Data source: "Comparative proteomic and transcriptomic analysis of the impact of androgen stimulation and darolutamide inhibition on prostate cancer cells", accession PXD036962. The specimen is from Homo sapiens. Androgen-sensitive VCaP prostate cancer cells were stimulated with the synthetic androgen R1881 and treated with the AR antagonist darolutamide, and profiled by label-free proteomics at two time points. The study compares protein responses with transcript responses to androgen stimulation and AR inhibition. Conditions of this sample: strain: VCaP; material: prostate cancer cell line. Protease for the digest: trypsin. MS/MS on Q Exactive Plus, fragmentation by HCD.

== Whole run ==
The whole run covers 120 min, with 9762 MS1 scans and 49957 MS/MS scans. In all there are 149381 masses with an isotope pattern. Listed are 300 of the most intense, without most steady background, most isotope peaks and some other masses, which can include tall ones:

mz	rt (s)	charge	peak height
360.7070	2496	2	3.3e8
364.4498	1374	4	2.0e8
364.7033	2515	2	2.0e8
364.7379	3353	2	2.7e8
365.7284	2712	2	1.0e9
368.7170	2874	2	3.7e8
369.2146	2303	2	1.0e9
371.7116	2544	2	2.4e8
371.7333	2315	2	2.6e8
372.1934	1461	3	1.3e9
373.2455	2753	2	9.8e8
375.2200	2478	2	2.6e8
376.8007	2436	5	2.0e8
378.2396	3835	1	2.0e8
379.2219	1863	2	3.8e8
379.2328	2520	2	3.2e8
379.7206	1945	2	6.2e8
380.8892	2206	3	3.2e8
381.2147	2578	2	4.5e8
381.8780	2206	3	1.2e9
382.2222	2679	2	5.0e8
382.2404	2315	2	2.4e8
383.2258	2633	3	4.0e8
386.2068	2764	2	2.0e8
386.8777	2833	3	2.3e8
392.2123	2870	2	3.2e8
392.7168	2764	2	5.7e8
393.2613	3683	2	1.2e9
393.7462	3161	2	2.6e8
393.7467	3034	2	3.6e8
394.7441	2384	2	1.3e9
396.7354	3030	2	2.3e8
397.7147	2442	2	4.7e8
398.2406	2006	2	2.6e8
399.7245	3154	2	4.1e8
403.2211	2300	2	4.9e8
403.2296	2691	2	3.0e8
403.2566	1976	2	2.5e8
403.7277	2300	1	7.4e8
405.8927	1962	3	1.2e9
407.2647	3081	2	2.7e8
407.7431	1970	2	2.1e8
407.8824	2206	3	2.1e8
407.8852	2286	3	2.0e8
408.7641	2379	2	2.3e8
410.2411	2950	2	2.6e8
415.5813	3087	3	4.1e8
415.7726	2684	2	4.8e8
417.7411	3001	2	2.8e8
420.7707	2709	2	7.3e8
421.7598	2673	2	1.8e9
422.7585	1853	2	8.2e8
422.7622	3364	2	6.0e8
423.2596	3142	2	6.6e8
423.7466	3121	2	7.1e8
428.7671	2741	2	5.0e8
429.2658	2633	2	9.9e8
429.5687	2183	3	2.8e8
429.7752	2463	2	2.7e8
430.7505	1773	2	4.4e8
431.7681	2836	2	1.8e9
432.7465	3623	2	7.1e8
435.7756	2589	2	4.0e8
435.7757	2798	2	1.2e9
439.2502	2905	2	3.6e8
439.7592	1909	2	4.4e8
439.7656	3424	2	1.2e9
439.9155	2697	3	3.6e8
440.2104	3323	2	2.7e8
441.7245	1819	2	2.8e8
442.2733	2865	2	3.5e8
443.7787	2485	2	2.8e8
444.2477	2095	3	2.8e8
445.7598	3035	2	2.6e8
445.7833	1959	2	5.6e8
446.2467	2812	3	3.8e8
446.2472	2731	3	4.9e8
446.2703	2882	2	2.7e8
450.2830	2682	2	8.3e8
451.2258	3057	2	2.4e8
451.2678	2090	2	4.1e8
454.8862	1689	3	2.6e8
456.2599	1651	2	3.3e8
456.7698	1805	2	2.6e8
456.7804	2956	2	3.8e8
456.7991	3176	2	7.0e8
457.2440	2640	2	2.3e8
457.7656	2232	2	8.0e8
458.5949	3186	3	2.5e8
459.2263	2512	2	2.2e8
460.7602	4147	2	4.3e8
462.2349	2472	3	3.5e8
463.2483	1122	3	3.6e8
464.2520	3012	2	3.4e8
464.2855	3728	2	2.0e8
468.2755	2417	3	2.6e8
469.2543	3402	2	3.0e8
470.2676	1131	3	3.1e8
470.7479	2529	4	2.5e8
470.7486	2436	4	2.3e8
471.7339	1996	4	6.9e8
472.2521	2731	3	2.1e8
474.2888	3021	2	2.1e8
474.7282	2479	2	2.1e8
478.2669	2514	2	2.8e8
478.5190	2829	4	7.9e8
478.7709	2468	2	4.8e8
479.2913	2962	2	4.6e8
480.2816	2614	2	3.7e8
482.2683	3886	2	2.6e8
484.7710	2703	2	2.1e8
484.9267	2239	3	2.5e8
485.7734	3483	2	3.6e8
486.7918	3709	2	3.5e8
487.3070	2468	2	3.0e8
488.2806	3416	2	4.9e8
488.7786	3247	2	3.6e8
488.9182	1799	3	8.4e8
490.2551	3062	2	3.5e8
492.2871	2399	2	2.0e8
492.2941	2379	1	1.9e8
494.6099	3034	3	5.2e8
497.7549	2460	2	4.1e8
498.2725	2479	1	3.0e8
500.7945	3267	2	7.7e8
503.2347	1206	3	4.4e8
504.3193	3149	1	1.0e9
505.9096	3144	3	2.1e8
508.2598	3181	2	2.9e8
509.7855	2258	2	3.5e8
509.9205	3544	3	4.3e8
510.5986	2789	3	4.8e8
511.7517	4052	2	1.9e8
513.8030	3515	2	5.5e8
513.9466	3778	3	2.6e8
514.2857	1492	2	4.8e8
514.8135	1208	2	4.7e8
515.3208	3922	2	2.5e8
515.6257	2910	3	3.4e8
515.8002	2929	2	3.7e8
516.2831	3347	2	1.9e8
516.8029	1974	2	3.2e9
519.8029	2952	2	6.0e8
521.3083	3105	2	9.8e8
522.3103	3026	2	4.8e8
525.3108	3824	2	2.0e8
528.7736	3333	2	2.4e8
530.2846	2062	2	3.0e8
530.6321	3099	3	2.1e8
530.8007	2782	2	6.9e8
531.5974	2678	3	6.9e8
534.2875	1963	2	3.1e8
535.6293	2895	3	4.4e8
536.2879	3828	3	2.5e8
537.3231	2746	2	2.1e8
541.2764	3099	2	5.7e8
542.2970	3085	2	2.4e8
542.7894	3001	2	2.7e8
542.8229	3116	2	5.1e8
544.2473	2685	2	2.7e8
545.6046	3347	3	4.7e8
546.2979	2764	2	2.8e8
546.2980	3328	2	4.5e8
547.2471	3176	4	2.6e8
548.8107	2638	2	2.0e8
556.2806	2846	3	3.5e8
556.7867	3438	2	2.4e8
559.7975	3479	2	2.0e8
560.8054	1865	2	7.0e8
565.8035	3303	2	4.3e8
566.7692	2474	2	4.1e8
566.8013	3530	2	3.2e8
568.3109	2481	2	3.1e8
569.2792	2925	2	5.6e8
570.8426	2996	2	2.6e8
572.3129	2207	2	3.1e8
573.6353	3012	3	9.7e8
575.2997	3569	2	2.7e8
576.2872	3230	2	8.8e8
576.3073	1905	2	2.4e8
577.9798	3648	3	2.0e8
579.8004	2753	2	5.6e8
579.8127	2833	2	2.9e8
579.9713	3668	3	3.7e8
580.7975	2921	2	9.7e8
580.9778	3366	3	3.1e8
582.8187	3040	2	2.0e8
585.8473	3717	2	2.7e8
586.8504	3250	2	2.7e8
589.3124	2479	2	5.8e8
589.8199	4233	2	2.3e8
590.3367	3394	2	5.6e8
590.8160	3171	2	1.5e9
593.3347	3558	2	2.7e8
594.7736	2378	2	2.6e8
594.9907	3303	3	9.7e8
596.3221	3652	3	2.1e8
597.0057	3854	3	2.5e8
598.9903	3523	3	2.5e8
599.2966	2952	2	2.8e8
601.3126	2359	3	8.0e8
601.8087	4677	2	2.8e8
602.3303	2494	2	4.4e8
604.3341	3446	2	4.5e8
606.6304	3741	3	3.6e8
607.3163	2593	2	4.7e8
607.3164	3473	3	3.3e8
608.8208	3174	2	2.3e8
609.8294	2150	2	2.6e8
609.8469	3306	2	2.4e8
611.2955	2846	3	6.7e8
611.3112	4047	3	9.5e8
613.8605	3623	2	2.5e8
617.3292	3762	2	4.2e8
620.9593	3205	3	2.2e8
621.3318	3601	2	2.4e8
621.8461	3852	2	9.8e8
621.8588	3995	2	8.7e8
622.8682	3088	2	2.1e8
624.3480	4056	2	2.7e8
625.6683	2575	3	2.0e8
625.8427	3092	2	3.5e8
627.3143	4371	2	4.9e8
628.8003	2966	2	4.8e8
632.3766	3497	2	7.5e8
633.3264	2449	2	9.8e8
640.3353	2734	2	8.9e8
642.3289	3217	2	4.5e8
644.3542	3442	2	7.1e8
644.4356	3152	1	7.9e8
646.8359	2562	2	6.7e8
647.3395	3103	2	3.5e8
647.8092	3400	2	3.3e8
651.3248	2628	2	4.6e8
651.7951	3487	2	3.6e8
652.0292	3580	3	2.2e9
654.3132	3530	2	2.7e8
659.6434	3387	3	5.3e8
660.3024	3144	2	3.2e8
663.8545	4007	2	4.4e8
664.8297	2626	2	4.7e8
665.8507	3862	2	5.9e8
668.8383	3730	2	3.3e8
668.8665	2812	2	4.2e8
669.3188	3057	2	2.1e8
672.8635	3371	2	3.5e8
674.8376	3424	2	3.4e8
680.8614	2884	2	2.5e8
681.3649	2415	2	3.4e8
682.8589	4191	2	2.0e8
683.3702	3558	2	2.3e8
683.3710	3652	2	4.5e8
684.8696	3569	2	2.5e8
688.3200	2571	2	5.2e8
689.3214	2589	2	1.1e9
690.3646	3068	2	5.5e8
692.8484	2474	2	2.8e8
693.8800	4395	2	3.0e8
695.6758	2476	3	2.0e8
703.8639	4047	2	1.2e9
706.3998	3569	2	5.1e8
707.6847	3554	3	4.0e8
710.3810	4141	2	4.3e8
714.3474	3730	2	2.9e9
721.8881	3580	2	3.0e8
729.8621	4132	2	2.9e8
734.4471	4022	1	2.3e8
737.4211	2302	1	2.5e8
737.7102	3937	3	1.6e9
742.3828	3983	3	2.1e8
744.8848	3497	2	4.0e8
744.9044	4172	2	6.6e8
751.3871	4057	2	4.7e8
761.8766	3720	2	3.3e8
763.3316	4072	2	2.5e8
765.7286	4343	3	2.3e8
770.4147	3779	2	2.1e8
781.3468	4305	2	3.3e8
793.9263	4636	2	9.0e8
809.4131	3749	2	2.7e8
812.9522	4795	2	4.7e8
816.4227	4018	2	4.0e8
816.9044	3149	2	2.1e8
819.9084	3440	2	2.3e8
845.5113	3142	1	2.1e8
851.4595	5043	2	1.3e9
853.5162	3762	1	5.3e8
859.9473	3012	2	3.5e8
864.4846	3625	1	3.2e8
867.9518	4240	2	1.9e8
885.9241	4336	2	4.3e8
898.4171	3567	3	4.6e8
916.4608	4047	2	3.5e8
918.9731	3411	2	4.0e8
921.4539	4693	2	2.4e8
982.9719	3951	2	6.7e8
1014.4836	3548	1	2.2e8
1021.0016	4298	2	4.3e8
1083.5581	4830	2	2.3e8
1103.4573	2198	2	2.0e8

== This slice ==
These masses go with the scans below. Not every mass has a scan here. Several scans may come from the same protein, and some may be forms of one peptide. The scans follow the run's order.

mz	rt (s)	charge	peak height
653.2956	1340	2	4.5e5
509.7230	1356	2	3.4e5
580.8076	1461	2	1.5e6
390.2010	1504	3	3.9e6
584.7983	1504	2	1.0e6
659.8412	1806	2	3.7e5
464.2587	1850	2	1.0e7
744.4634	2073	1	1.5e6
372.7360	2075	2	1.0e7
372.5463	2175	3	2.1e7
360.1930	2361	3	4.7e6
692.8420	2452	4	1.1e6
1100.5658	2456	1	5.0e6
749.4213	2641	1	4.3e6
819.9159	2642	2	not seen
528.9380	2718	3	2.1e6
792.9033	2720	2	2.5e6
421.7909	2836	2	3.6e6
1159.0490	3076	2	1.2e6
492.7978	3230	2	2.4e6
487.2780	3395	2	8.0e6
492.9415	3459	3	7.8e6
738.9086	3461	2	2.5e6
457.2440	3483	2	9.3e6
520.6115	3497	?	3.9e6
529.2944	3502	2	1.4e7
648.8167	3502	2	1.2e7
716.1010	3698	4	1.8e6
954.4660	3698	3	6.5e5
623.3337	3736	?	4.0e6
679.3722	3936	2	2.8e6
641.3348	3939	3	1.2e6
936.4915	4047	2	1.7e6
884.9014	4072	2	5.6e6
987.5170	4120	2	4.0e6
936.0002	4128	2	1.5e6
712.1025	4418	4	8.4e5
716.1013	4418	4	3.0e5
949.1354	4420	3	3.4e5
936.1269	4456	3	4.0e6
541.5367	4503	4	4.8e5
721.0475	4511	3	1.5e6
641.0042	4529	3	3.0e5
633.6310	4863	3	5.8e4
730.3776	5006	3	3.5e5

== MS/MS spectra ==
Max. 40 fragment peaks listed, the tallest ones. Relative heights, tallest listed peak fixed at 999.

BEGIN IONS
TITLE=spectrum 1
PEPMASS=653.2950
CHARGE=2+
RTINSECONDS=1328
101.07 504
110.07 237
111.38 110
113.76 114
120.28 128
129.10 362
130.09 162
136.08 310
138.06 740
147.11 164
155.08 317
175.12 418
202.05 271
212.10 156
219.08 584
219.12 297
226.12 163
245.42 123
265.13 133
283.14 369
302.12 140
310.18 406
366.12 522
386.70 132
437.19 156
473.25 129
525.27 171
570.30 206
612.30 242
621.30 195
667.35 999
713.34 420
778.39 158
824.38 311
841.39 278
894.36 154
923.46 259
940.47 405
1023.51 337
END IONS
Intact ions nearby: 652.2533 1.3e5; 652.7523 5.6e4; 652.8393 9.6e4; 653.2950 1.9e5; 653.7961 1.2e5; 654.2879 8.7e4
Matches: {"AM(ox)M(ox)VQTSSQYK": "confident, 99%"}
Peaks accounted for:
219.08  b2
366.12  b3
101.07  immonium Q
713.34  y6
310.18  y2
940.47  y8
129.10  y1-H2O
1023.51  y9-CH4SO
155.08  b2-CH4SO
824.38  y7-NH3
136.08  immonium Y
612.30  y5
621.30  p-CH4SO^2
525.27  y4
147.11  y1
130.09  y1-NH3
302.12  b3-CH4SO

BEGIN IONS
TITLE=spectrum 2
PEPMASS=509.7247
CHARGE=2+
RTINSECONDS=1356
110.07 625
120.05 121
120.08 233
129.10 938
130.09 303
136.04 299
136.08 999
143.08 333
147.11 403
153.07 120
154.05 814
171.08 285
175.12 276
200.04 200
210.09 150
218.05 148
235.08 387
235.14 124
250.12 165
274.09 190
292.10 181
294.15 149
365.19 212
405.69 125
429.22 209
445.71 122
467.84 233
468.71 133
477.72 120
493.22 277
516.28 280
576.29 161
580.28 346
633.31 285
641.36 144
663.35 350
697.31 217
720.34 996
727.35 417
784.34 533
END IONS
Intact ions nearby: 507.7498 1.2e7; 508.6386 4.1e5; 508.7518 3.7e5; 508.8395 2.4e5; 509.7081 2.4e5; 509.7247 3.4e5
Matches: {"GSM(ox)FSQAM(ox)K": "probable, 90%"}
Peaks accounted for:
129.10  y1-H2O
727.35  y6
147.11  y1
663.35  y6-CH4SO
580.28  y5
130.09  y1-NH3
516.28  y5-CH4SO
120.08  immonium F
365.19  y3
274.09  b3-H2O
292.10  b3
294.15  y2
477.72  p-CH4SO^2

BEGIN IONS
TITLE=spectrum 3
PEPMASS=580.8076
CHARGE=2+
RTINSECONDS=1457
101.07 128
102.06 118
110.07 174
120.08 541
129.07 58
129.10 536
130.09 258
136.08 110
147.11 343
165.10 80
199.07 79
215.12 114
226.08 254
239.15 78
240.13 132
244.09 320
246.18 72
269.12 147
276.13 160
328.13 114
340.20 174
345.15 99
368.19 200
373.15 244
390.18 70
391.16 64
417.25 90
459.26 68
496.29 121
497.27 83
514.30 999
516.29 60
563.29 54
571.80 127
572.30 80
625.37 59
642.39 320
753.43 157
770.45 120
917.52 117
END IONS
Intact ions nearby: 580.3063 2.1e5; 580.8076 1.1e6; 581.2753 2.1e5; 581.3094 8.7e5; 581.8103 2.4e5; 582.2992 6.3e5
Matches: {"ENFQKPGNVK": "confident, 99%"}
Peaks accounted for:
514.30  y5
120.08  immonium F
129.10  y1-H2O
147.11  y1
642.39  y6
244.09  b2
130.09  y1-NH3
226.08  b2-H2O
373.15  b3-H2O
368.19  internal PGNV
276.13  internal FQ
753.43  y7-NH3
269.12  internal PGN
101.07  immonium Q
571.80  p-H2O^2
770.45  y7
102.06  a1
917.52  y8
417.25  y4
497.27  y5-NH3
572.30  p-NH3^2
246.18  y2
390.18  internal NFQ
459.26  y8^2
391.16  b3
516.29  y9^2
625.37  y6-NH3

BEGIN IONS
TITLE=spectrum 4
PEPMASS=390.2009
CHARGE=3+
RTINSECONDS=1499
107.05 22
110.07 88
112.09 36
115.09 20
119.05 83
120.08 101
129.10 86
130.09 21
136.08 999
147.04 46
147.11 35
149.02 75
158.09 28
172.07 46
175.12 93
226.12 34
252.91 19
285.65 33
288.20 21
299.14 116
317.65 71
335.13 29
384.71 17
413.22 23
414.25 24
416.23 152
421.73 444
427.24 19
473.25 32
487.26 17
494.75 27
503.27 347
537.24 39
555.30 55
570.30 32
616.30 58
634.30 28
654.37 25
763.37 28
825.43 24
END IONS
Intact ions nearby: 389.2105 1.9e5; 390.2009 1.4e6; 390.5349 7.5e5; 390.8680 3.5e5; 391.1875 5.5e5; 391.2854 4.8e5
Matches: {"YYGNVRPSGR": "probable, 90%"}
Peaks accounted for:
136.08  immonium Y
421.73  y8^2
503.27  y9^2
416.23  y4
299.14  a2
175.12  y1
555.30  y5-NH3
172.07  internal GN
112.09  immonium R-NH3
335.13  internal YGN
158.09  y1-NH3
494.75  y9-NH3^2
654.37  y6-NH3
825.43  y8-NH3
413.22  y8-NH3^2
427.24  internal GNVR
384.71  y7-NH3^2

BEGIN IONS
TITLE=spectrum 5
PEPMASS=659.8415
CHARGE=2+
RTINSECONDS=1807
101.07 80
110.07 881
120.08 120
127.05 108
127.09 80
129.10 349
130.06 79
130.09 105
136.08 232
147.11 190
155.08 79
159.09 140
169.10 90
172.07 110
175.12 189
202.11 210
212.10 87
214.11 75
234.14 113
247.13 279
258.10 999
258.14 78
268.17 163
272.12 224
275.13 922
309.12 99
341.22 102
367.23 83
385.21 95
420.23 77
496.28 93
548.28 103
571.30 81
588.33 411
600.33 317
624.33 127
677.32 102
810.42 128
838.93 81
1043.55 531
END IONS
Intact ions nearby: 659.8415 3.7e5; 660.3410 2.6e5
Matches: {"HHPAVVEQWSK as its M+1 isotope": "confident, 99%"}
Peaks accounted for:
275.13  b2
110.07  immonium H
1043.55  y9
129.10  y1-H2O
247.13  a2
147.11  y1
268.17  internal PAV
159.09  immonium W
624.33  internal PAVVEQ
234.14  y2
130.09  y1-NH3
548.28  y4
677.32  y5
496.28  internal PAVVE
169.10  internal PA
367.23  internal PAVV
101.07  immonium Q
420.23  y3

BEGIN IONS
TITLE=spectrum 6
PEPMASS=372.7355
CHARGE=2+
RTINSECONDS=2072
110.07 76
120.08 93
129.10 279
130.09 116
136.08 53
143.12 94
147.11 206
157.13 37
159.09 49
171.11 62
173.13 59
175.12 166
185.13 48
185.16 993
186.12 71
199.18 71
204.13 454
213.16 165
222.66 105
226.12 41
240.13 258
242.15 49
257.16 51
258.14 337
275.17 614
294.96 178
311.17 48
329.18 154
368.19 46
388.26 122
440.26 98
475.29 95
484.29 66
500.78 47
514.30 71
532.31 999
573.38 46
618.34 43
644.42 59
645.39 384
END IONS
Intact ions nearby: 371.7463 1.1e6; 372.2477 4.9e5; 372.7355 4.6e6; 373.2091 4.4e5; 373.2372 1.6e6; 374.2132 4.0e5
Matches: {"VLGSIAGK": "confident, 99%"}
Peaks accounted for:
532.31  y6
185.16  a2
275.17  y3
204.13  y2
645.39  y7
258.14  y3-NH3
129.10  y1-H2O
147.11  y1
213.16  b2
329.18  internal GSIA
388.26  y4
130.09  y1-NH3
475.29  y5
143.12  internal LG-CO
186.12  y2-H2O
514.30  y6-H2O
171.11  internal LG
257.16  y3-H2O
242.15  internal IAG
185.13  internal IA
157.13  internal IA-CO

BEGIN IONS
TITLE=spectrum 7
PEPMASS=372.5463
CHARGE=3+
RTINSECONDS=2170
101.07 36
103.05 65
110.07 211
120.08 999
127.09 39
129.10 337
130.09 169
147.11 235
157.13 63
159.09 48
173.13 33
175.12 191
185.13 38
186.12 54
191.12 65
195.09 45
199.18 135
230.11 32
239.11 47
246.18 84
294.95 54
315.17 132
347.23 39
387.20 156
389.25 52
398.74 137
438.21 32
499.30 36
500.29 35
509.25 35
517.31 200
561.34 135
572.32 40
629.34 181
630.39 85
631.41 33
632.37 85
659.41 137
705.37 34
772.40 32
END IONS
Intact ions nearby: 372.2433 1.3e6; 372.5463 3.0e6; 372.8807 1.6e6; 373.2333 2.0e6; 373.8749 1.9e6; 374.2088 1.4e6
Matches: {"FATHGAALTVK": "confident, 99%"}
Peaks accounted for:
120.08  immonium F
129.10  y1-H2O
147.11  y1
110.07  immonium H
130.09  y1-NH3
398.74  y8^2
659.41  y7
246.18  y2
191.12  a2
157.13  internal AL-CO
239.11  internal TH
195.09  internal HG
347.23  y3
185.13  internal AL

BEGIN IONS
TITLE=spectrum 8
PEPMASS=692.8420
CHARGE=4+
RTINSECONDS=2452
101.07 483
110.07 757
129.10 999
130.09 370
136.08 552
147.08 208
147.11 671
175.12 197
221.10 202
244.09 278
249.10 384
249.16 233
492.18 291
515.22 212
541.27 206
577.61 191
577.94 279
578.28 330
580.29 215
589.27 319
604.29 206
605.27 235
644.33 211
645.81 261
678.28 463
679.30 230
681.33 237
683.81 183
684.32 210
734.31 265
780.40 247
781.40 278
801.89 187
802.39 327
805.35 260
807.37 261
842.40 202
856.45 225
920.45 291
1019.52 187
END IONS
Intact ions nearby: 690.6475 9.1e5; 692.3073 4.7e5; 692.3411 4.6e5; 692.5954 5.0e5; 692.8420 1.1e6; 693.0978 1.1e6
Matches: {"QHDQLEAQKLEYHQVIQQM(ox)EQK as its M+1 isotope": "unlikely, 30%", "Q(deam)HDQLEAQKLEYHQVIQQM(ox)EQK": "unlikely, 10%", "QHDQ(deam)LEAQKLEYHQVIQQM(ox)EQK": "unlikely, 5%"}
Peaks accounted for (first sequence):
129.10  y1-H2O
110.07  immonium H
147.11  y1
136.08  immonium Y
101.07  a1
249.10  b2-NH3
130.09  y1-NH3
802.39  b13-NH3^2
920.45  y7
492.18  b4-NH3
244.09  internal DQ
734.31  b6-NH3
807.37  y6
805.35  b7-NH3
605.27  b5-NH3
856.45  y7-CH4SO
604.29  b5-H2O
801.89  b13-H2O^2
1019.52  y8

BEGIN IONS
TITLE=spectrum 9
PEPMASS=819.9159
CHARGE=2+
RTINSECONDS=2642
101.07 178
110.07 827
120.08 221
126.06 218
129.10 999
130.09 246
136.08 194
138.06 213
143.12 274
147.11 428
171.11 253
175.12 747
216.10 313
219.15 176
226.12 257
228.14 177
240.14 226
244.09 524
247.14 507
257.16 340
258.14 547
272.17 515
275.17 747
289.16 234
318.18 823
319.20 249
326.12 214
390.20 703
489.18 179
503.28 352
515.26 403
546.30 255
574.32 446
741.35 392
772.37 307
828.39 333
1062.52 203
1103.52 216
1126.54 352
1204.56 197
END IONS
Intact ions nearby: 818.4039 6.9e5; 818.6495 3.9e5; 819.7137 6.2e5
Matches: {"GLVDKFNQGM(ox)VDTAK": "probable, 90%"}
Peaks accounted for:
129.10  y1-H2O
147.11  y1
1126.54  y10
143.12  a2
171.11  b2
319.20  y3
130.09  y1-NH3
120.08  immonium F
1062.52  y10-CH4SO
101.07  immonium Q

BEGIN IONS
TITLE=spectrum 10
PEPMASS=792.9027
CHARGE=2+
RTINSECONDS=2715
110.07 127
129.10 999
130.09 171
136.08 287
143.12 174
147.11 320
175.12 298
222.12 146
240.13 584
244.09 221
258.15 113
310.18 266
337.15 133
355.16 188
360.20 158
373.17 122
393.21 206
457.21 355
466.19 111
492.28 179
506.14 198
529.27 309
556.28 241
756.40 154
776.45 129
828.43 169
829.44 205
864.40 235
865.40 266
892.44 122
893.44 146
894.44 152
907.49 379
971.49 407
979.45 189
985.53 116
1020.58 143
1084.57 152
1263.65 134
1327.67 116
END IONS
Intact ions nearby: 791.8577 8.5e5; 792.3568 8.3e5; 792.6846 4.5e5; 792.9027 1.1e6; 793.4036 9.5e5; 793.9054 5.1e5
Matches: {"EKDQLSQSIVM(ox)YK": "confident, 99%"}
Peaks accounted for:
129.10  y1-H2O
240.13  b2-H2O
971.49  y8
907.49  y8-CH4SO
457.21  y3
147.11  y1
136.08  immonium Y
310.18  y2
556.28  y4
393.21  y3-CH4SO
355.16  b3-H2O
492.28  y4-CH4SO
130.09  y1-NH3
756.40  y6
1084.57  y9
1020.58  y9-CH4SO
373.17  b3
1327.67  y11
258.15  b2

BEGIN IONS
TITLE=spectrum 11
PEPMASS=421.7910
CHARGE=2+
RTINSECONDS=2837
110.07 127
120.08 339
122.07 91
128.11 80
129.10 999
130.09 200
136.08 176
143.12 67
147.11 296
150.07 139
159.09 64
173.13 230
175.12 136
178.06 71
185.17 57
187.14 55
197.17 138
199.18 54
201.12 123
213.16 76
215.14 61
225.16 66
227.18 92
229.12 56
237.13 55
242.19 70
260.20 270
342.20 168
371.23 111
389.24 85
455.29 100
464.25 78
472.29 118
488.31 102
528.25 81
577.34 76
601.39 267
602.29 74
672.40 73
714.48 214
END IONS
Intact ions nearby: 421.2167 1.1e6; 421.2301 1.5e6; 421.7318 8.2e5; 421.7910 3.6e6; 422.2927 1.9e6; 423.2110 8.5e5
Matches: {"KLLVELK": "confident, 99%"}
Peaks accounted for:
129.10  y1-H2O
147.11  y1
260.20  y2
601.39  y5
714.48  y6
130.09  y1-NH3
342.20  internal LVE
371.23  y3-H2O
488.31  y4
455.29  internal LLVE
389.24  y3
242.19  b2
225.16  b2-NH3

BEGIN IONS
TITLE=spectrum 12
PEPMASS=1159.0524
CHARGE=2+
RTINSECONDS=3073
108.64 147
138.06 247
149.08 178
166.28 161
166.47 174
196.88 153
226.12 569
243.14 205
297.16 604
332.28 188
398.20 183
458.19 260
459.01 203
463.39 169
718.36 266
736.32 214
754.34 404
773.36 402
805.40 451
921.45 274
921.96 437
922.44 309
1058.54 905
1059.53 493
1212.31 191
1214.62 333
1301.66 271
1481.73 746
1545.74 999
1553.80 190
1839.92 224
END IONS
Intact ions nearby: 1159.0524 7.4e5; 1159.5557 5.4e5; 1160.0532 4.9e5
Matches: {"TGSETPQAPM(ox)SGVGPVSGGPGGFGR(me)": "unlikely, 35%"}
Peaks accounted for:
1545.74  y17
1058.54  y12
297.16  internal PQA
226.12  internal PQ
805.40  y9
921.96  y20^2+i
754.34  b8-H2O
773.36  y17^2
1214.62  y14
921.45  y20^2
1301.66  y15
718.36  y8
458.19  b5-H2O

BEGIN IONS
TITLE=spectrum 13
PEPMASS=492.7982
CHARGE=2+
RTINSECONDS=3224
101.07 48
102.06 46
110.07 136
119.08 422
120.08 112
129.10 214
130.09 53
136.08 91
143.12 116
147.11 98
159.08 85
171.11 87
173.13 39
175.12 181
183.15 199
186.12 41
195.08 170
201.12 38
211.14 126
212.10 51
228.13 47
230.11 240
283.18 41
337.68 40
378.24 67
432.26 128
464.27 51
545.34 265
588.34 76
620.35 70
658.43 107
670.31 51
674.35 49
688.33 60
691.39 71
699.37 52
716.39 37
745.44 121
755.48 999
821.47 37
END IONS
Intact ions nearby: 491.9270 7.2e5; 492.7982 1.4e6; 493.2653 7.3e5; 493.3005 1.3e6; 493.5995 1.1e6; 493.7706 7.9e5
Matches: {"TQPLLGSIR": "confident, 99%"}
Peaks accounted for:
755.48  y7
545.34  y5
230.11  b2
183.15  internal PL-CO
175.12  y1
432.26  y4
211.14  internal PL
143.12  internal LG-CO
658.43  y6
171.11  internal LG
378.24  y7^2
212.10  b2-H2O
101.07  immonium Q
173.13  internal SI-CO
201.12  internal SI

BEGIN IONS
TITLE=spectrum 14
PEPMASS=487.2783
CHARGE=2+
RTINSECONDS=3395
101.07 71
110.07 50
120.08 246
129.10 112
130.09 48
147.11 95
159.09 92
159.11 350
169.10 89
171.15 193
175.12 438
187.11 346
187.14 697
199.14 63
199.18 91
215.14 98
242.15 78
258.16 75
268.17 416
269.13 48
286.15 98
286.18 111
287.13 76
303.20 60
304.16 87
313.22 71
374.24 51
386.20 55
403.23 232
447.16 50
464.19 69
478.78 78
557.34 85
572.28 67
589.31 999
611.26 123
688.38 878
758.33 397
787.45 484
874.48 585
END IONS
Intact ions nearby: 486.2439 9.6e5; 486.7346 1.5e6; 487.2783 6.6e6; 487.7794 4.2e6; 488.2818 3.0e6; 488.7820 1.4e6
Matches: {"VSVVWVER": "confident, 99%"}
Peaks accounted for:
589.31  y4
688.38  y5
874.48  y7
787.45  y6
175.12  y1
268.17  b3-H2O
159.11  a2
187.11  b2
403.23  y3
171.15  internal VV-CO
286.18  b3
286.15  y2-H2O
159.09  immonium W
169.10  b2-H2O
304.16  y2
287.13  y2-NH3
572.28  y4-NH3
199.14  internal VV
386.20  y3-NH3

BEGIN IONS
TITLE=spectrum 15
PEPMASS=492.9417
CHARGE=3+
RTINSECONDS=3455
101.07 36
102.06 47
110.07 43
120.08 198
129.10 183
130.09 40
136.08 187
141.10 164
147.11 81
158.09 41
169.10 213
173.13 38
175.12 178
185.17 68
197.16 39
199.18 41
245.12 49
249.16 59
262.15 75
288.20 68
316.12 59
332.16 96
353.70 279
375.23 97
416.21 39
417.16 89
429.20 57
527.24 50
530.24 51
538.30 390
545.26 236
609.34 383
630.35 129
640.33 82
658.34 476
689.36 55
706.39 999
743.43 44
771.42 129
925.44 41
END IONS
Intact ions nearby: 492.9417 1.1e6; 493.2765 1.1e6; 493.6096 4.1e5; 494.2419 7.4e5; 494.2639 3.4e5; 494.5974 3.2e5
Matches: {"KTGEEILPAYLSR": "confident, 99%"}
Peaks accounted for:
706.39  y6
658.34  b6
538.30  y4
609.34  y5
353.70  y6^2
545.26  b5
169.10  internal PA
136.08  immonium Y
175.12  y1
141.10  internal PA-CO
630.35  a6
771.42  b7
375.23  y3
332.16  internal PAY
417.16  internal TGEE
640.33  b6-H2O
262.15  y2
316.12  internal GEE
429.20  internal GEEI
689.36  y6-NH3
527.24  b5-H2O
245.12  y2-NH3
102.06  immonium E
743.43  a7
158.09  y1-NH3
416.21  b4

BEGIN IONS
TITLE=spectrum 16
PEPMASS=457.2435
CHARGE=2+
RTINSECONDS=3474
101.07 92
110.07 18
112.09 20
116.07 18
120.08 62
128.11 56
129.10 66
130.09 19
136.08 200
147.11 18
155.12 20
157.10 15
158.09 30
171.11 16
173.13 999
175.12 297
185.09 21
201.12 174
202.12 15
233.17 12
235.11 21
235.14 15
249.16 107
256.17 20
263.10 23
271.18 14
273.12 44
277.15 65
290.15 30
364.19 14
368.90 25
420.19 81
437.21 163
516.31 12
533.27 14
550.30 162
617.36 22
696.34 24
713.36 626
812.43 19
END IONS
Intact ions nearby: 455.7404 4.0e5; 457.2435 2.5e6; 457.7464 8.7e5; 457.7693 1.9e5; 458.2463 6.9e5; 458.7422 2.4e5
Matches: {"TVYLFDR": "confident, 99%"}
Peaks accounted for:
173.13  a2
713.36  y5
175.12  y1
136.08  immonium Y
201.12  b2
437.21  y3
550.30  y4
249.16  internal YL-CO
420.19  y3-NH3
277.15  internal YL
120.08  immonium F
273.12  y2-NH3
158.09  y1-NH3
290.15  y2
696.34  y5-NH3
263.10  internal FD
235.11  internal FD-CO
112.09  immonium R-NH3
812.43  y6
364.19  b3
533.27  y4-NH3

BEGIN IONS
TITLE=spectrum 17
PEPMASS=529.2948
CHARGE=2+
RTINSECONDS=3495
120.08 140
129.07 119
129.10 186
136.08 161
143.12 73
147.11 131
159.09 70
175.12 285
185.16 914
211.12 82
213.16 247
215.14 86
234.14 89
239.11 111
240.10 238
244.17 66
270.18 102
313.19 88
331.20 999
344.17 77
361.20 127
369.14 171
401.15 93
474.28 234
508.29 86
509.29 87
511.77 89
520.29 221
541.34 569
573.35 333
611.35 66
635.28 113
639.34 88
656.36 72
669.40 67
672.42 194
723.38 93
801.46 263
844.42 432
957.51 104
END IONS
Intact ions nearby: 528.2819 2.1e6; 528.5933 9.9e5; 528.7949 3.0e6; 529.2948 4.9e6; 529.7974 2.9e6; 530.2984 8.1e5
Matches: {"QQEVVLWR": "confident, 99%"}
Peaks accounted for:
573.35  y4
175.12  y1
801.46  y6
240.10  b2-NH3
474.28  y3
520.29  p-H2O^2
672.42  y5
369.14  b3-NH3
361.20  y2
239.11  b2-H2O
344.17  y2-NH3
159.09  immonium W

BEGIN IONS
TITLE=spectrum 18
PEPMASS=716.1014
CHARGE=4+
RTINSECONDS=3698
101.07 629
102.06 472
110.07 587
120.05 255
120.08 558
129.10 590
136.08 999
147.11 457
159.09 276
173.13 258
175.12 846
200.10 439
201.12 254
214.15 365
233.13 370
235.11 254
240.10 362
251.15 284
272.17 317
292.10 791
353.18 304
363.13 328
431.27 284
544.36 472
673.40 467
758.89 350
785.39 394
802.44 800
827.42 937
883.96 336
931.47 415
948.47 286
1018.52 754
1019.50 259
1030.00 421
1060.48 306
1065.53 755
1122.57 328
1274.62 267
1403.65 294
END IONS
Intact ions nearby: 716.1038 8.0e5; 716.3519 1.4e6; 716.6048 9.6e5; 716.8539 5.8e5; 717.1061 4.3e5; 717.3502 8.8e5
Matches: {"SGM(ox)AQQIAYEIHLEQQSEEELQKR": "confident, 99%"}
Peaks accounted for:
136.08  immonium Y
827.42  y13^2
175.12  y1
802.44  y6
292.10  b3
1065.53  y17^2
1018.52  y8
101.07  immonium Q
110.07  immonium H
102.06  immonium E
544.36  y4
673.40  y5
200.10  internal AQ
1030.00  y16^2
931.47  y7
758.89  y12^2
883.96  y14^2
363.13  b4
431.27  y3
251.15  internal IH
235.11  internal AY

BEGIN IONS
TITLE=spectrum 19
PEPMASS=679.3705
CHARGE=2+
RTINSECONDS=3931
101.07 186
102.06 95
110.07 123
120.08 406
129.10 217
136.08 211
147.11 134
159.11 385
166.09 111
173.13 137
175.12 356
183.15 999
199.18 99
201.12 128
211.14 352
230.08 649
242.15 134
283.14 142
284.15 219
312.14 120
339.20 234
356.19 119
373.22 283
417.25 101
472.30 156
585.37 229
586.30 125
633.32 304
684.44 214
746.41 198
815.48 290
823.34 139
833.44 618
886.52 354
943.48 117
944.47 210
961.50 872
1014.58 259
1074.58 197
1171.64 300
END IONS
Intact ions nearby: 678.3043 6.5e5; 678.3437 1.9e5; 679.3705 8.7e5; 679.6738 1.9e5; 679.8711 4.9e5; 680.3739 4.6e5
Matches: {"SVPIQSLSELER": "confident, 99%"}
Peaks accounted for:
961.50  y8
833.44  y7
159.11  a2
175.12  y1
633.32  y5
1171.64  y10
339.20  internal PIQ
944.47  y8-NH3
746.41  y6
1074.58  y9
101.07  immonium Q
943.48  y8-H2O
417.25  y3
102.06  immonium E
Likely also present: DNIQAMVIVPTR (2+), giving b2 230.08, y3 373.22, y5 585.37, y6 684.44, y7 815.48, y8 886.52, y9 1014.58

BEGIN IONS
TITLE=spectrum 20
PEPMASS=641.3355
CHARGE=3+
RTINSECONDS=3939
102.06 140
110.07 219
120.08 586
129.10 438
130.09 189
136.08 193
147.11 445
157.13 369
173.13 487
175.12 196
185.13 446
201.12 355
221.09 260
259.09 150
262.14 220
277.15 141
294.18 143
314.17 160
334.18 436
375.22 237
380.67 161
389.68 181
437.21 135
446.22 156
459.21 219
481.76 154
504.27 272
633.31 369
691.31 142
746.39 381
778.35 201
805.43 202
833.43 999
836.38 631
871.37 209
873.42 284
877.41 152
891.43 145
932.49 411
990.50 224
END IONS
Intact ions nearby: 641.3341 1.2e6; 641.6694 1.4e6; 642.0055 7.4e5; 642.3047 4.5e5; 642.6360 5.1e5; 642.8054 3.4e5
Matches: {"LPNLHNDSVVSLEEIDK": "confident, 99%"}
Peaks accounted for:
833.43  y7
173.13  internal SL-CO
147.11  y1
129.10  y1-H2O
932.49  y8
746.39  y6
633.31  y5
201.12  internal SL
873.42  b8-H2O
504.27  y4
375.22  y3
990.50  b9
262.14  y2
459.21  internal SLEE
110.07  immonium H
130.09  y1-NH3
446.22  b8^2
259.09  internal EE
891.43  b8
691.31  internal PNLHND
102.06  immonium E
437.21  b8-H2O^2

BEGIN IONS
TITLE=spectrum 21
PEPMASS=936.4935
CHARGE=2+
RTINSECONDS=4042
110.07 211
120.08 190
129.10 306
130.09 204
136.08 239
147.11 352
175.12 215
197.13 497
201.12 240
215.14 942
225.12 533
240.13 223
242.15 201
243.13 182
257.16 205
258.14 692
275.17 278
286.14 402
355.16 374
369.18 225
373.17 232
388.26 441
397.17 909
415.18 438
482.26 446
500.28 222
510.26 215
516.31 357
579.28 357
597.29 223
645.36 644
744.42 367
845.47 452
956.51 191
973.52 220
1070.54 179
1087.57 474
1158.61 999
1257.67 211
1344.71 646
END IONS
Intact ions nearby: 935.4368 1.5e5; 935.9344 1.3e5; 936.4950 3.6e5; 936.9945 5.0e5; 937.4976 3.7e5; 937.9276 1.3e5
Matches: {"EIN(deam)GISVANQTVEQLQK": "confident, 98%"}
Peaks accounted for:
1158.61  y10
215.14  a2
397.17  b4-H2O
258.14  y2-NH3
1344.71  y12
645.36  y5
225.12  b2-H2O
1087.57  y9
845.47  y7
388.26  y3
415.18  b4
286.14  internal IN(deam)G
744.42  y6
516.31  y4
147.11  y1
129.10  y1-H2O
275.17  y2
201.12  internal IS
373.17  internal N(deam)GIS
597.29  b6-H2O
973.52  y8
510.26  b5-H2O
257.16  y2-H2O
130.09  y1-NH3
242.15  internal QL
956.51  y8-NH3
243.13  b2
1070.54  y9-NH3

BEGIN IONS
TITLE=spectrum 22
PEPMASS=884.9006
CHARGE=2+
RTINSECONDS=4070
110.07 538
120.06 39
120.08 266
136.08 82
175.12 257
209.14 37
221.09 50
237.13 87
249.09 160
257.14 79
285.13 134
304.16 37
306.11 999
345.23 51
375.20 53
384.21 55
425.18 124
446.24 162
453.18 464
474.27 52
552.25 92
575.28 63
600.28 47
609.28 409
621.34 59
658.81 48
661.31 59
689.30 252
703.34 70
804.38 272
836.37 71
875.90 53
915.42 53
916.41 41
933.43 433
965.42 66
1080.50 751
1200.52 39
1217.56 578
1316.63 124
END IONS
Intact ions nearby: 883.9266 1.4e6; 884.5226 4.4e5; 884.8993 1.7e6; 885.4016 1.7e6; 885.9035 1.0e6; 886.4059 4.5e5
Matches: {"(fo)-GYGFVHFETQEAAER": "probable, 90%"}
Peaks accounted for:
306.11  b3
1080.50  y9
1217.56  y10
110.07  immonium H
453.18  b4
933.43  y8
609.28  y10^2
804.38  y7
120.08  immonium F
175.12  y1
689.30  b6
446.24  y4
249.09  b2
285.13  internal HF
425.18  a4
1316.63  y11
552.25  b5
237.13  internal VH
136.08  immonium Y
257.14  internal HF-CO
836.37  b7
703.34  y6
965.42  b8
575.28  y5
661.31  a6
384.21  internal FVH
875.90  p-H2O^2
915.42  y8-H2O
375.20  y3
221.09  a2
658.81  y11^2
600.28  y10-H2O^2
1200.52  y10-NH3
209.14  internal VH-CO
304.16  y2

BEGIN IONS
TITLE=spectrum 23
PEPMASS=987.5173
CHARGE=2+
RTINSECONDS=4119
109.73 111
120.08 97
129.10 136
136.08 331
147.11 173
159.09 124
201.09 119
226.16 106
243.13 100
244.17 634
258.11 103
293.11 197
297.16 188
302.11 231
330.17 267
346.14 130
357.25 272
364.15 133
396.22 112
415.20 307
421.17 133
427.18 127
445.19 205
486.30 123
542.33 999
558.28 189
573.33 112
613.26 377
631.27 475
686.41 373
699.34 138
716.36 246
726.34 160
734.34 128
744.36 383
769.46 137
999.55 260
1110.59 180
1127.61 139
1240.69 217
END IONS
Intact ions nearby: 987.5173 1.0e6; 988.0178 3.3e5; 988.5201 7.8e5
Matches: {"EAYEQLLQTENLPAQVK": "confident, 99%"}
Peaks accounted for:
542.33  y5
136.08  immonium Y
999.55  y9
1240.69  y11
297.16  internal PAQ
1110.59  y10-NH3
147.11  y1
1127.61  y10
769.46  y7
129.10  y1-H2O
421.17  internal YEQ
364.15  b3
346.14  b3-H2O
734.34  b6
201.09  b2
396.22  internal NLPA

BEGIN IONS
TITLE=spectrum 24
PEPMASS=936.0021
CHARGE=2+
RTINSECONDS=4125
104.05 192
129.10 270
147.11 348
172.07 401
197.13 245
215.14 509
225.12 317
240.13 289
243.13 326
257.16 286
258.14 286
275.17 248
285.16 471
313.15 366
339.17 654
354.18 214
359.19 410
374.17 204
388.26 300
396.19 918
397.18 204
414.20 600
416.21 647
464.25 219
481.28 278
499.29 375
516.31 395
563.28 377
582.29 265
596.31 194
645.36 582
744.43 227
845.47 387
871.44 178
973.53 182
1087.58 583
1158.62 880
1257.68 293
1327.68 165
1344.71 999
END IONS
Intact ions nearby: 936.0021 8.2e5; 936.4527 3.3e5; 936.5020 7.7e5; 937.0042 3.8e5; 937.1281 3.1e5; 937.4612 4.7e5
Compared with scan 21, the neutral mass is about 0.98 Da lighter. The peaks in common include scan 21's y4, y5, y6, y7, y8, y9, y10 and y12. Moved by the same mass: that scan's b4 to 414.20.
Matches: {"EINGISVANQTVEQLQK": "confident, 99%"}
Peaks accounted for:
1344.71  y12
396.19  b4-H2O
1158.62  y10
339.17  b3-H2O
414.20  b4
1087.58  y9
645.36  y5
215.14  a2
285.16  internal ING
172.07  internal NG
516.31  y4
845.47  y7
499.29  y4-NH3
147.11  y1
243.13  b2
225.12  b2-H2O
388.26  y3
1257.68  y11
258.14  y2-NH3
257.16  y2-H2O
129.10  y1-H2O
275.17  y2
744.43  y6
397.18  b4-NH3
596.31  b6-H2O
973.53  y8
1327.68  y12-NH3

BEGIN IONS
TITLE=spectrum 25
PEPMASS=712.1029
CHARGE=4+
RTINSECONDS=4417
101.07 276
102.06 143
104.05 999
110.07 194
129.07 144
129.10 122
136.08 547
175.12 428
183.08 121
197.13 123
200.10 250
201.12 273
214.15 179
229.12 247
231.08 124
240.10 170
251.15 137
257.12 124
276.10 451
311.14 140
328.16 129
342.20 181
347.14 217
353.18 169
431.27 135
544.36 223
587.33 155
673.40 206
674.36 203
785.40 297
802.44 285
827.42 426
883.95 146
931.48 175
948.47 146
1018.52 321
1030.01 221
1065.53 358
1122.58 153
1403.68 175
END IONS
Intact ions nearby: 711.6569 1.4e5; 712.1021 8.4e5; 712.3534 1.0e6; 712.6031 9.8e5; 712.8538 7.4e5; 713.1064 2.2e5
Compared with scan 18, the neutral mass is about 15.99 Da lighter. Recurring here: scan 18's y5, y6, y7, y8, y13^2, y14^2, y16^2 and y17^2. Moved by the same mass: that scan's b3 to 276.10, b4 to 347.14.
Matches: {"SGMAQQIAYEIHLEQQSEEELQKR": "confident, 99%"}
Peaks accounted for:
104.05  immonium M
136.08  immonium Y
276.10  b3
175.12  y1
827.42  y13^2
1065.53  y17^2
1018.52  y8
802.44  y6
101.07  immonium Q
200.10  internal AQ
544.36  y4
1030.01  y16^2
347.14  b4
673.40  y5
110.07  immonium H
931.48  y7
1403.68  y11
948.47  y15^2
883.95  y14^2
102.06  immonium E
251.15  internal IH
431.27  y3
328.16  internal AQQ
257.12  internal QQ

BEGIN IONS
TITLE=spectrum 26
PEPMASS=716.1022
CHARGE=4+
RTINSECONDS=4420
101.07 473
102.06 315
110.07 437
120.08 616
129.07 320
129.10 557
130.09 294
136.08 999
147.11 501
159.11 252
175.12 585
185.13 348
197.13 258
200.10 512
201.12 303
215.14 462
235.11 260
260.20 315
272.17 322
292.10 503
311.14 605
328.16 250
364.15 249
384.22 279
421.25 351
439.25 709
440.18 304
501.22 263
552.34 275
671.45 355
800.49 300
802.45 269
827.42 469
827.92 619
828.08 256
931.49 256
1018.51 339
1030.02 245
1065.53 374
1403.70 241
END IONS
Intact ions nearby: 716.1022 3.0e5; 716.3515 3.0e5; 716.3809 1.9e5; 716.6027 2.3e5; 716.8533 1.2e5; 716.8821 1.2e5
Same precursor as scan 18, but 12 min later. Shared peaks include scan 18's b3, y1, y6, y7, y8, y13^2, y16^2 and y17^2.
Matches: {"SGM(ox)AQQIAYEIHLEQQSEEELQKR": "probable, 90%"}
Peaks accounted for:
136.08  immonium Y
827.92  y13^2+i
175.12  y1
292.10  b3
101.07  immonium Q
827.42  y13^2
110.07  immonium H
1065.53  y17^2
1018.51  y8
102.06  immonium E
802.45  y6
501.22  internal EEEL
931.49  y7
328.16  internal AQQ
364.15  internal AYE
1030.02  y16^2
1403.70  y11

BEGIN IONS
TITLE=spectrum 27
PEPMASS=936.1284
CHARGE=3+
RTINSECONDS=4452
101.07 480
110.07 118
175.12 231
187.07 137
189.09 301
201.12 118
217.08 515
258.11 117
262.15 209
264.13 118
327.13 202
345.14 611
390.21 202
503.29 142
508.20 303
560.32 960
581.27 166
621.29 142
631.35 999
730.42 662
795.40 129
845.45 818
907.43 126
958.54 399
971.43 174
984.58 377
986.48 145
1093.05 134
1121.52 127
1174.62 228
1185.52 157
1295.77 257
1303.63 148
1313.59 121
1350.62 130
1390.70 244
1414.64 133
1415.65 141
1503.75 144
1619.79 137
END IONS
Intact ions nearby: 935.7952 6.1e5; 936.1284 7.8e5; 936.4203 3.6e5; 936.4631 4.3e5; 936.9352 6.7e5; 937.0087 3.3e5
Matches: {"SEQYLTLSGAHDLSESELDVAGLQSR as its M+1 isotope": "confident, 99%"}
Peaks accounted for:
631.35  y6
560.32  y5
845.45  y8
730.42  y7
345.14  b3
217.08  b2
101.07  immonium Q
958.54  y9
508.20  b4
189.09  a2
175.12  y1
1174.62  y11
262.15  y2
390.21  y3
327.13  b3-H2O
1503.75  y14
503.29  y4
621.29  b5
1093.05  y21^2
110.07  immonium H
201.12  internal LS
258.11  internal EQ

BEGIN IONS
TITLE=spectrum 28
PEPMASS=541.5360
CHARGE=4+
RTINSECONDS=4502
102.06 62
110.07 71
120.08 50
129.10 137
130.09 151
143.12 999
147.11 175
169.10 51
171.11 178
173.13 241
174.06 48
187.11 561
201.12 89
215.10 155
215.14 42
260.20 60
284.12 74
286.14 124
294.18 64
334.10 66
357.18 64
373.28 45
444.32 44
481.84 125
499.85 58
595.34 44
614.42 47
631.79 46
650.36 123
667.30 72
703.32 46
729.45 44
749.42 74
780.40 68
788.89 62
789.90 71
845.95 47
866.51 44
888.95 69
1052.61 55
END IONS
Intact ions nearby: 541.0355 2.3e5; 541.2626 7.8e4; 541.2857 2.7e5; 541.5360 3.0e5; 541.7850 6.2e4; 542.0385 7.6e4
Matches: {"GIDVSLEEEHSVHDVAALLK as its M+2 isotope": "confident, 99%"}
Peaks accounted for:
143.12  a2
187.11  internal VS
173.13  internal SL-CO
171.11  b2
147.11  y1
215.10  internal DV
130.09  y1-NH3
129.10  y1-H2O
286.14  b3
201.12  internal SL
110.07  immonium H
888.95  y16^2
357.18  internal DVAA
102.06  immonium E
260.20  y2
1052.61  y10
169.10  internal VS-H2O
614.42  y6
373.28  y3
866.51  y8
595.34  y11^2
729.45  y7
444.32  y4

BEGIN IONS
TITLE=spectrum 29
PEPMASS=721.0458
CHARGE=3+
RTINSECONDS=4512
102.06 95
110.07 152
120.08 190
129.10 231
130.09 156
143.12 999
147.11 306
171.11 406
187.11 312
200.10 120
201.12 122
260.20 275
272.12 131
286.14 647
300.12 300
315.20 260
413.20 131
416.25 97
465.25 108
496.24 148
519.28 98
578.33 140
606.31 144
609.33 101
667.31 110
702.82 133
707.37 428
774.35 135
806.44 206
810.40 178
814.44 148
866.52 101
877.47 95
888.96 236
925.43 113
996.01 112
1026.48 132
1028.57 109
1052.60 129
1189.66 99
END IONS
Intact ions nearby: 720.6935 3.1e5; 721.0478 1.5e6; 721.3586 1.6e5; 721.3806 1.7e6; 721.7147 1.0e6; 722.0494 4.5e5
Matches: {"GIDVSLEEEHSVHDVAALLK": "probable, 90%"}
Peaks accounted for:
143.12  a2
286.14  b3
171.11  b2
187.11  internal VS
147.11  y1
260.20  y2
888.96  y16^2
129.10  y1-H2O
130.09  y1-NH3
110.07  immonium H
774.35  b14^2
1052.60  y10
201.12  internal SL
996.01  y18^2
1189.66  y11
102.06  immonium E
Likely also present: HVDLLEVAQETDGFSGSDLK (3+), giving b4 465.25, y5 519.28, b5 578.33, y6 606.31, b6 707.37, b7 806.44, y8 810.40, b8 877.47, y9 925.43, y10 1026.48

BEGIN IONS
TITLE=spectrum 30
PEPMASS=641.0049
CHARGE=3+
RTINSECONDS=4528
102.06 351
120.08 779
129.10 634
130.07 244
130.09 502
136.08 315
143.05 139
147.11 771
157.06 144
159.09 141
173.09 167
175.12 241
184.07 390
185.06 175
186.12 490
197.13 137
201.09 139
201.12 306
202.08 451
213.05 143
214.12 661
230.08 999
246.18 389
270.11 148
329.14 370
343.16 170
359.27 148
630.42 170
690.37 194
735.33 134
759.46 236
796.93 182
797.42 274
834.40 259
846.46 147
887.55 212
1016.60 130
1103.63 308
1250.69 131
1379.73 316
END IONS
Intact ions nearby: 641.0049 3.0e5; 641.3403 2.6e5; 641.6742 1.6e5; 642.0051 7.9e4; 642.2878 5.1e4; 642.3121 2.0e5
Matches: {"NDVNVEFSEKELSALVK": "confident, 99%"}
Peaks accounted for:
230.08  b2
120.08  immonium F
147.11  y1
214.12  internal VN
129.10  y1-H2O
130.09  y1-NH3
186.12  internal VN-CO
202.08  a2
246.18  y2
329.14  b3
102.06  immonium E
1379.73  y12
1103.63  y10
201.12  internal LS
759.46  y7
887.55  y8
690.37  y12^2
796.93  y14^2
630.42  y6
343.16  internal NVE
359.27  y3
846.46  y15^2
213.05  b2-NH3
1250.69  y11
1016.60  y9

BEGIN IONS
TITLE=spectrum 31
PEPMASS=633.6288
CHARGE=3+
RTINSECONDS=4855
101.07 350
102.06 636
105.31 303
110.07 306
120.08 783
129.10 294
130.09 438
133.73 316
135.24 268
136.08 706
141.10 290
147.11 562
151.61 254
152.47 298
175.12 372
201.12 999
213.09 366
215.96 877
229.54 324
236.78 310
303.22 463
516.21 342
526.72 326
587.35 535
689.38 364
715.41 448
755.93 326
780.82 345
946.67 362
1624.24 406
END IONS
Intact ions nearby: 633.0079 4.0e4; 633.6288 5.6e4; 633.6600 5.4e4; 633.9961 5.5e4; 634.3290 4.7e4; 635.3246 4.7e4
Matches: unidentified

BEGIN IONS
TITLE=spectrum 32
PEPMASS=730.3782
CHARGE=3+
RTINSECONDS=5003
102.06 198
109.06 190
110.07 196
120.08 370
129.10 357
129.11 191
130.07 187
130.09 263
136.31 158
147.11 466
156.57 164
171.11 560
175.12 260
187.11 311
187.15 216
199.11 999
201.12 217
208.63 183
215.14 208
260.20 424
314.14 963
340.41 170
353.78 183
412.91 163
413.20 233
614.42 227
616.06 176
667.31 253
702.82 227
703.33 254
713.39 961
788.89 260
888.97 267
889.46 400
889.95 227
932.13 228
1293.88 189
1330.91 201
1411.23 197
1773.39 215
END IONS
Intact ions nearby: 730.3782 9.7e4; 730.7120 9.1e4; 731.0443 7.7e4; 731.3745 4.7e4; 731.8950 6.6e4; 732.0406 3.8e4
Matches: {"(fo)-GIDVSLEEEHSVHDVAALLK": "possible, 40%"}
Peaks accounted for:
199.11  b2
314.14  b3
171.11  a2
147.11  y1
260.20  y2
129.10  y1-H2O
187.11  internal VS
888.97  y16^2
130.09  y1-NH3
788.89  y14^2
413.20  b4
614.42  y6
201.12  internal SL
187.15  y3^2
102.06  immonium E
110.07  immonium H

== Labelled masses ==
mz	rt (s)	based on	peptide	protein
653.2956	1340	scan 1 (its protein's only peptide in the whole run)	AM(ox)M(ox)VQTSSQYK	PTPN3 (rests on one peptide)
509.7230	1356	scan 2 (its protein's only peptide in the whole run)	GSM(ox)FSQAM(ox)K	AKAP10 (rests on one peptide)
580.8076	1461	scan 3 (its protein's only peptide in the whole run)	ENFQKPGNVK	APOO (rests on one peptide)
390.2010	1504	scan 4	YYGNVRPSGR	ITPR1
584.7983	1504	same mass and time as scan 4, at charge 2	YYGNVRPSGR	ITPR1
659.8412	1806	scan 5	HHPAVVEQWSK as its M+1 isotope	RALGAPB
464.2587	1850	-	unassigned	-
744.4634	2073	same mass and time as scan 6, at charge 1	VLGSIAGK	ITPR1
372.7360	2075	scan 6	VLGSIAGK	ITPR1
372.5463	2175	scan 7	FATHGAALTVK	PSPC1
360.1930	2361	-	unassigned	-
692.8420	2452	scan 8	QHDQLEAQKLEYHQVIQQM(ox)EQK as its M+1 isotope (only a guess)	NUCB2, if the peptide is right
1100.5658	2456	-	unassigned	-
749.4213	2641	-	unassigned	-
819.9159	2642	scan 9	GLVDKFNQGM(ox)VDTAK	CRELD2
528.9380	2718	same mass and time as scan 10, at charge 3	EKDQLSQSIVM(ox)YK	SMCHD1
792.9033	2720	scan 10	EKDQLSQSIVM(ox)YK	SMCHD1
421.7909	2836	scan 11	KLLVELK	SMCHD1
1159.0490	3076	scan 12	TGSETPQAPM(ox)SGVGPVSGGPGGFGR(me) (only a guess)	PSPC1, if the peptide is right
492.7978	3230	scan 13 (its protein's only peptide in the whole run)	TQPLLGSIR	ADAM15 (rests on one peptide)
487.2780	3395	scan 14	VSVVWVER	RALGAPB
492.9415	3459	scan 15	KTGEEILPAYLSR	RALGAPB
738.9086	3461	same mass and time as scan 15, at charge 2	KTGEEILPAYLSR	RALGAPB
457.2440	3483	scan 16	TVYLFDR	SMCHD1
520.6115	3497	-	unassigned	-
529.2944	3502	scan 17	QQEVVLWR	VPS26B
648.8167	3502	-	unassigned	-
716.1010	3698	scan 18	SGM(ox)AQQIAYEIHLEQQSEEELQKR	RALGAPB
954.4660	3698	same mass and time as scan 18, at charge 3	SGM(ox)AQQIAYEIHLEQQSEEELQKR	RALGAPB
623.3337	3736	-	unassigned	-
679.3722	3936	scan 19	SVPIQSLSELER	ARHGAP6
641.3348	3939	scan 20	LPNLHNDSVVSLEEIDK	CABIN1
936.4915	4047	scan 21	EIN(deam)GISVANQTVEQLQK	CASK
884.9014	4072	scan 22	(fo)-GYGFVHFETQEAAER	PABPC1
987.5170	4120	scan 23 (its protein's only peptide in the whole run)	EAYEQLLQTENLPAQVK	UTY (rests on one peptide)
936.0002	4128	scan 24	EINGISVANQTVEQLQK	CASK
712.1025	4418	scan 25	SGMAQQIAYEIHLEQQSEEELQKR	RALGAPB
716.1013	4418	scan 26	SGM(ox)AQQIAYEIHLEQQSEEELQKR	RALGAPB
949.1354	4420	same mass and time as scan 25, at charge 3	SGMAQQIAYEIHLEQQSEEELQKR	RALGAPB
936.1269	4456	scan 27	SEQYLTLSGAHDLSESELDVAGLQSR as its M+1 isotope	ARHGAP6
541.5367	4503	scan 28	GIDVSLEEEHSVHDVAALLK as its M+2 isotope	ARHGAP6
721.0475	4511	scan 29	GIDVSLEEEHSVHDVAALLK	ARHGAP6
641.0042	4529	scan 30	NDVNVEFSEKELSALVK	SUGT1
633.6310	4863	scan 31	unassigned	-
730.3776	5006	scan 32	(fo)-GIDVSLEEEHSVHDVAALLK (only a guess)	ARHGAP6, if the peptide is right

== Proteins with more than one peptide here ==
- Scans 4 and 6: 2 peptides of Inositol 1,4,5-trisphosphate-gated calcium channel ITPR1 (ITPR1, Q14643). These scans cover residues 452-459 and 1752-1761 of its 2758 residues.
- Scans 5, 14, 15, 18, 25 and 26: 4 peptides of Ral GTPase-activating protein subunit beta (RALGAPB, Q86X10). These scans cover residues 229-239, 528-540, 1064-1087 and 1343-1350 of its 1494 residues.
- Scans 10, 11 and 16: 3 peptides of Structural maintenance of chromosomes flexible hinge domain-containing protein 1 (SMCHD1, A6NHR9). These scans cover residues 27-33, 743-749 and 1629-1641 of its 2005 residues.
- Scans 19, 27, 28 and 29: 3 peptides of Rho GTPase-activating protein 6 (ARHGAP6, O43182). These scans cover residues 213-224, 451-470 and 837-862 of its 974 residues. Scan 32 may belong here too.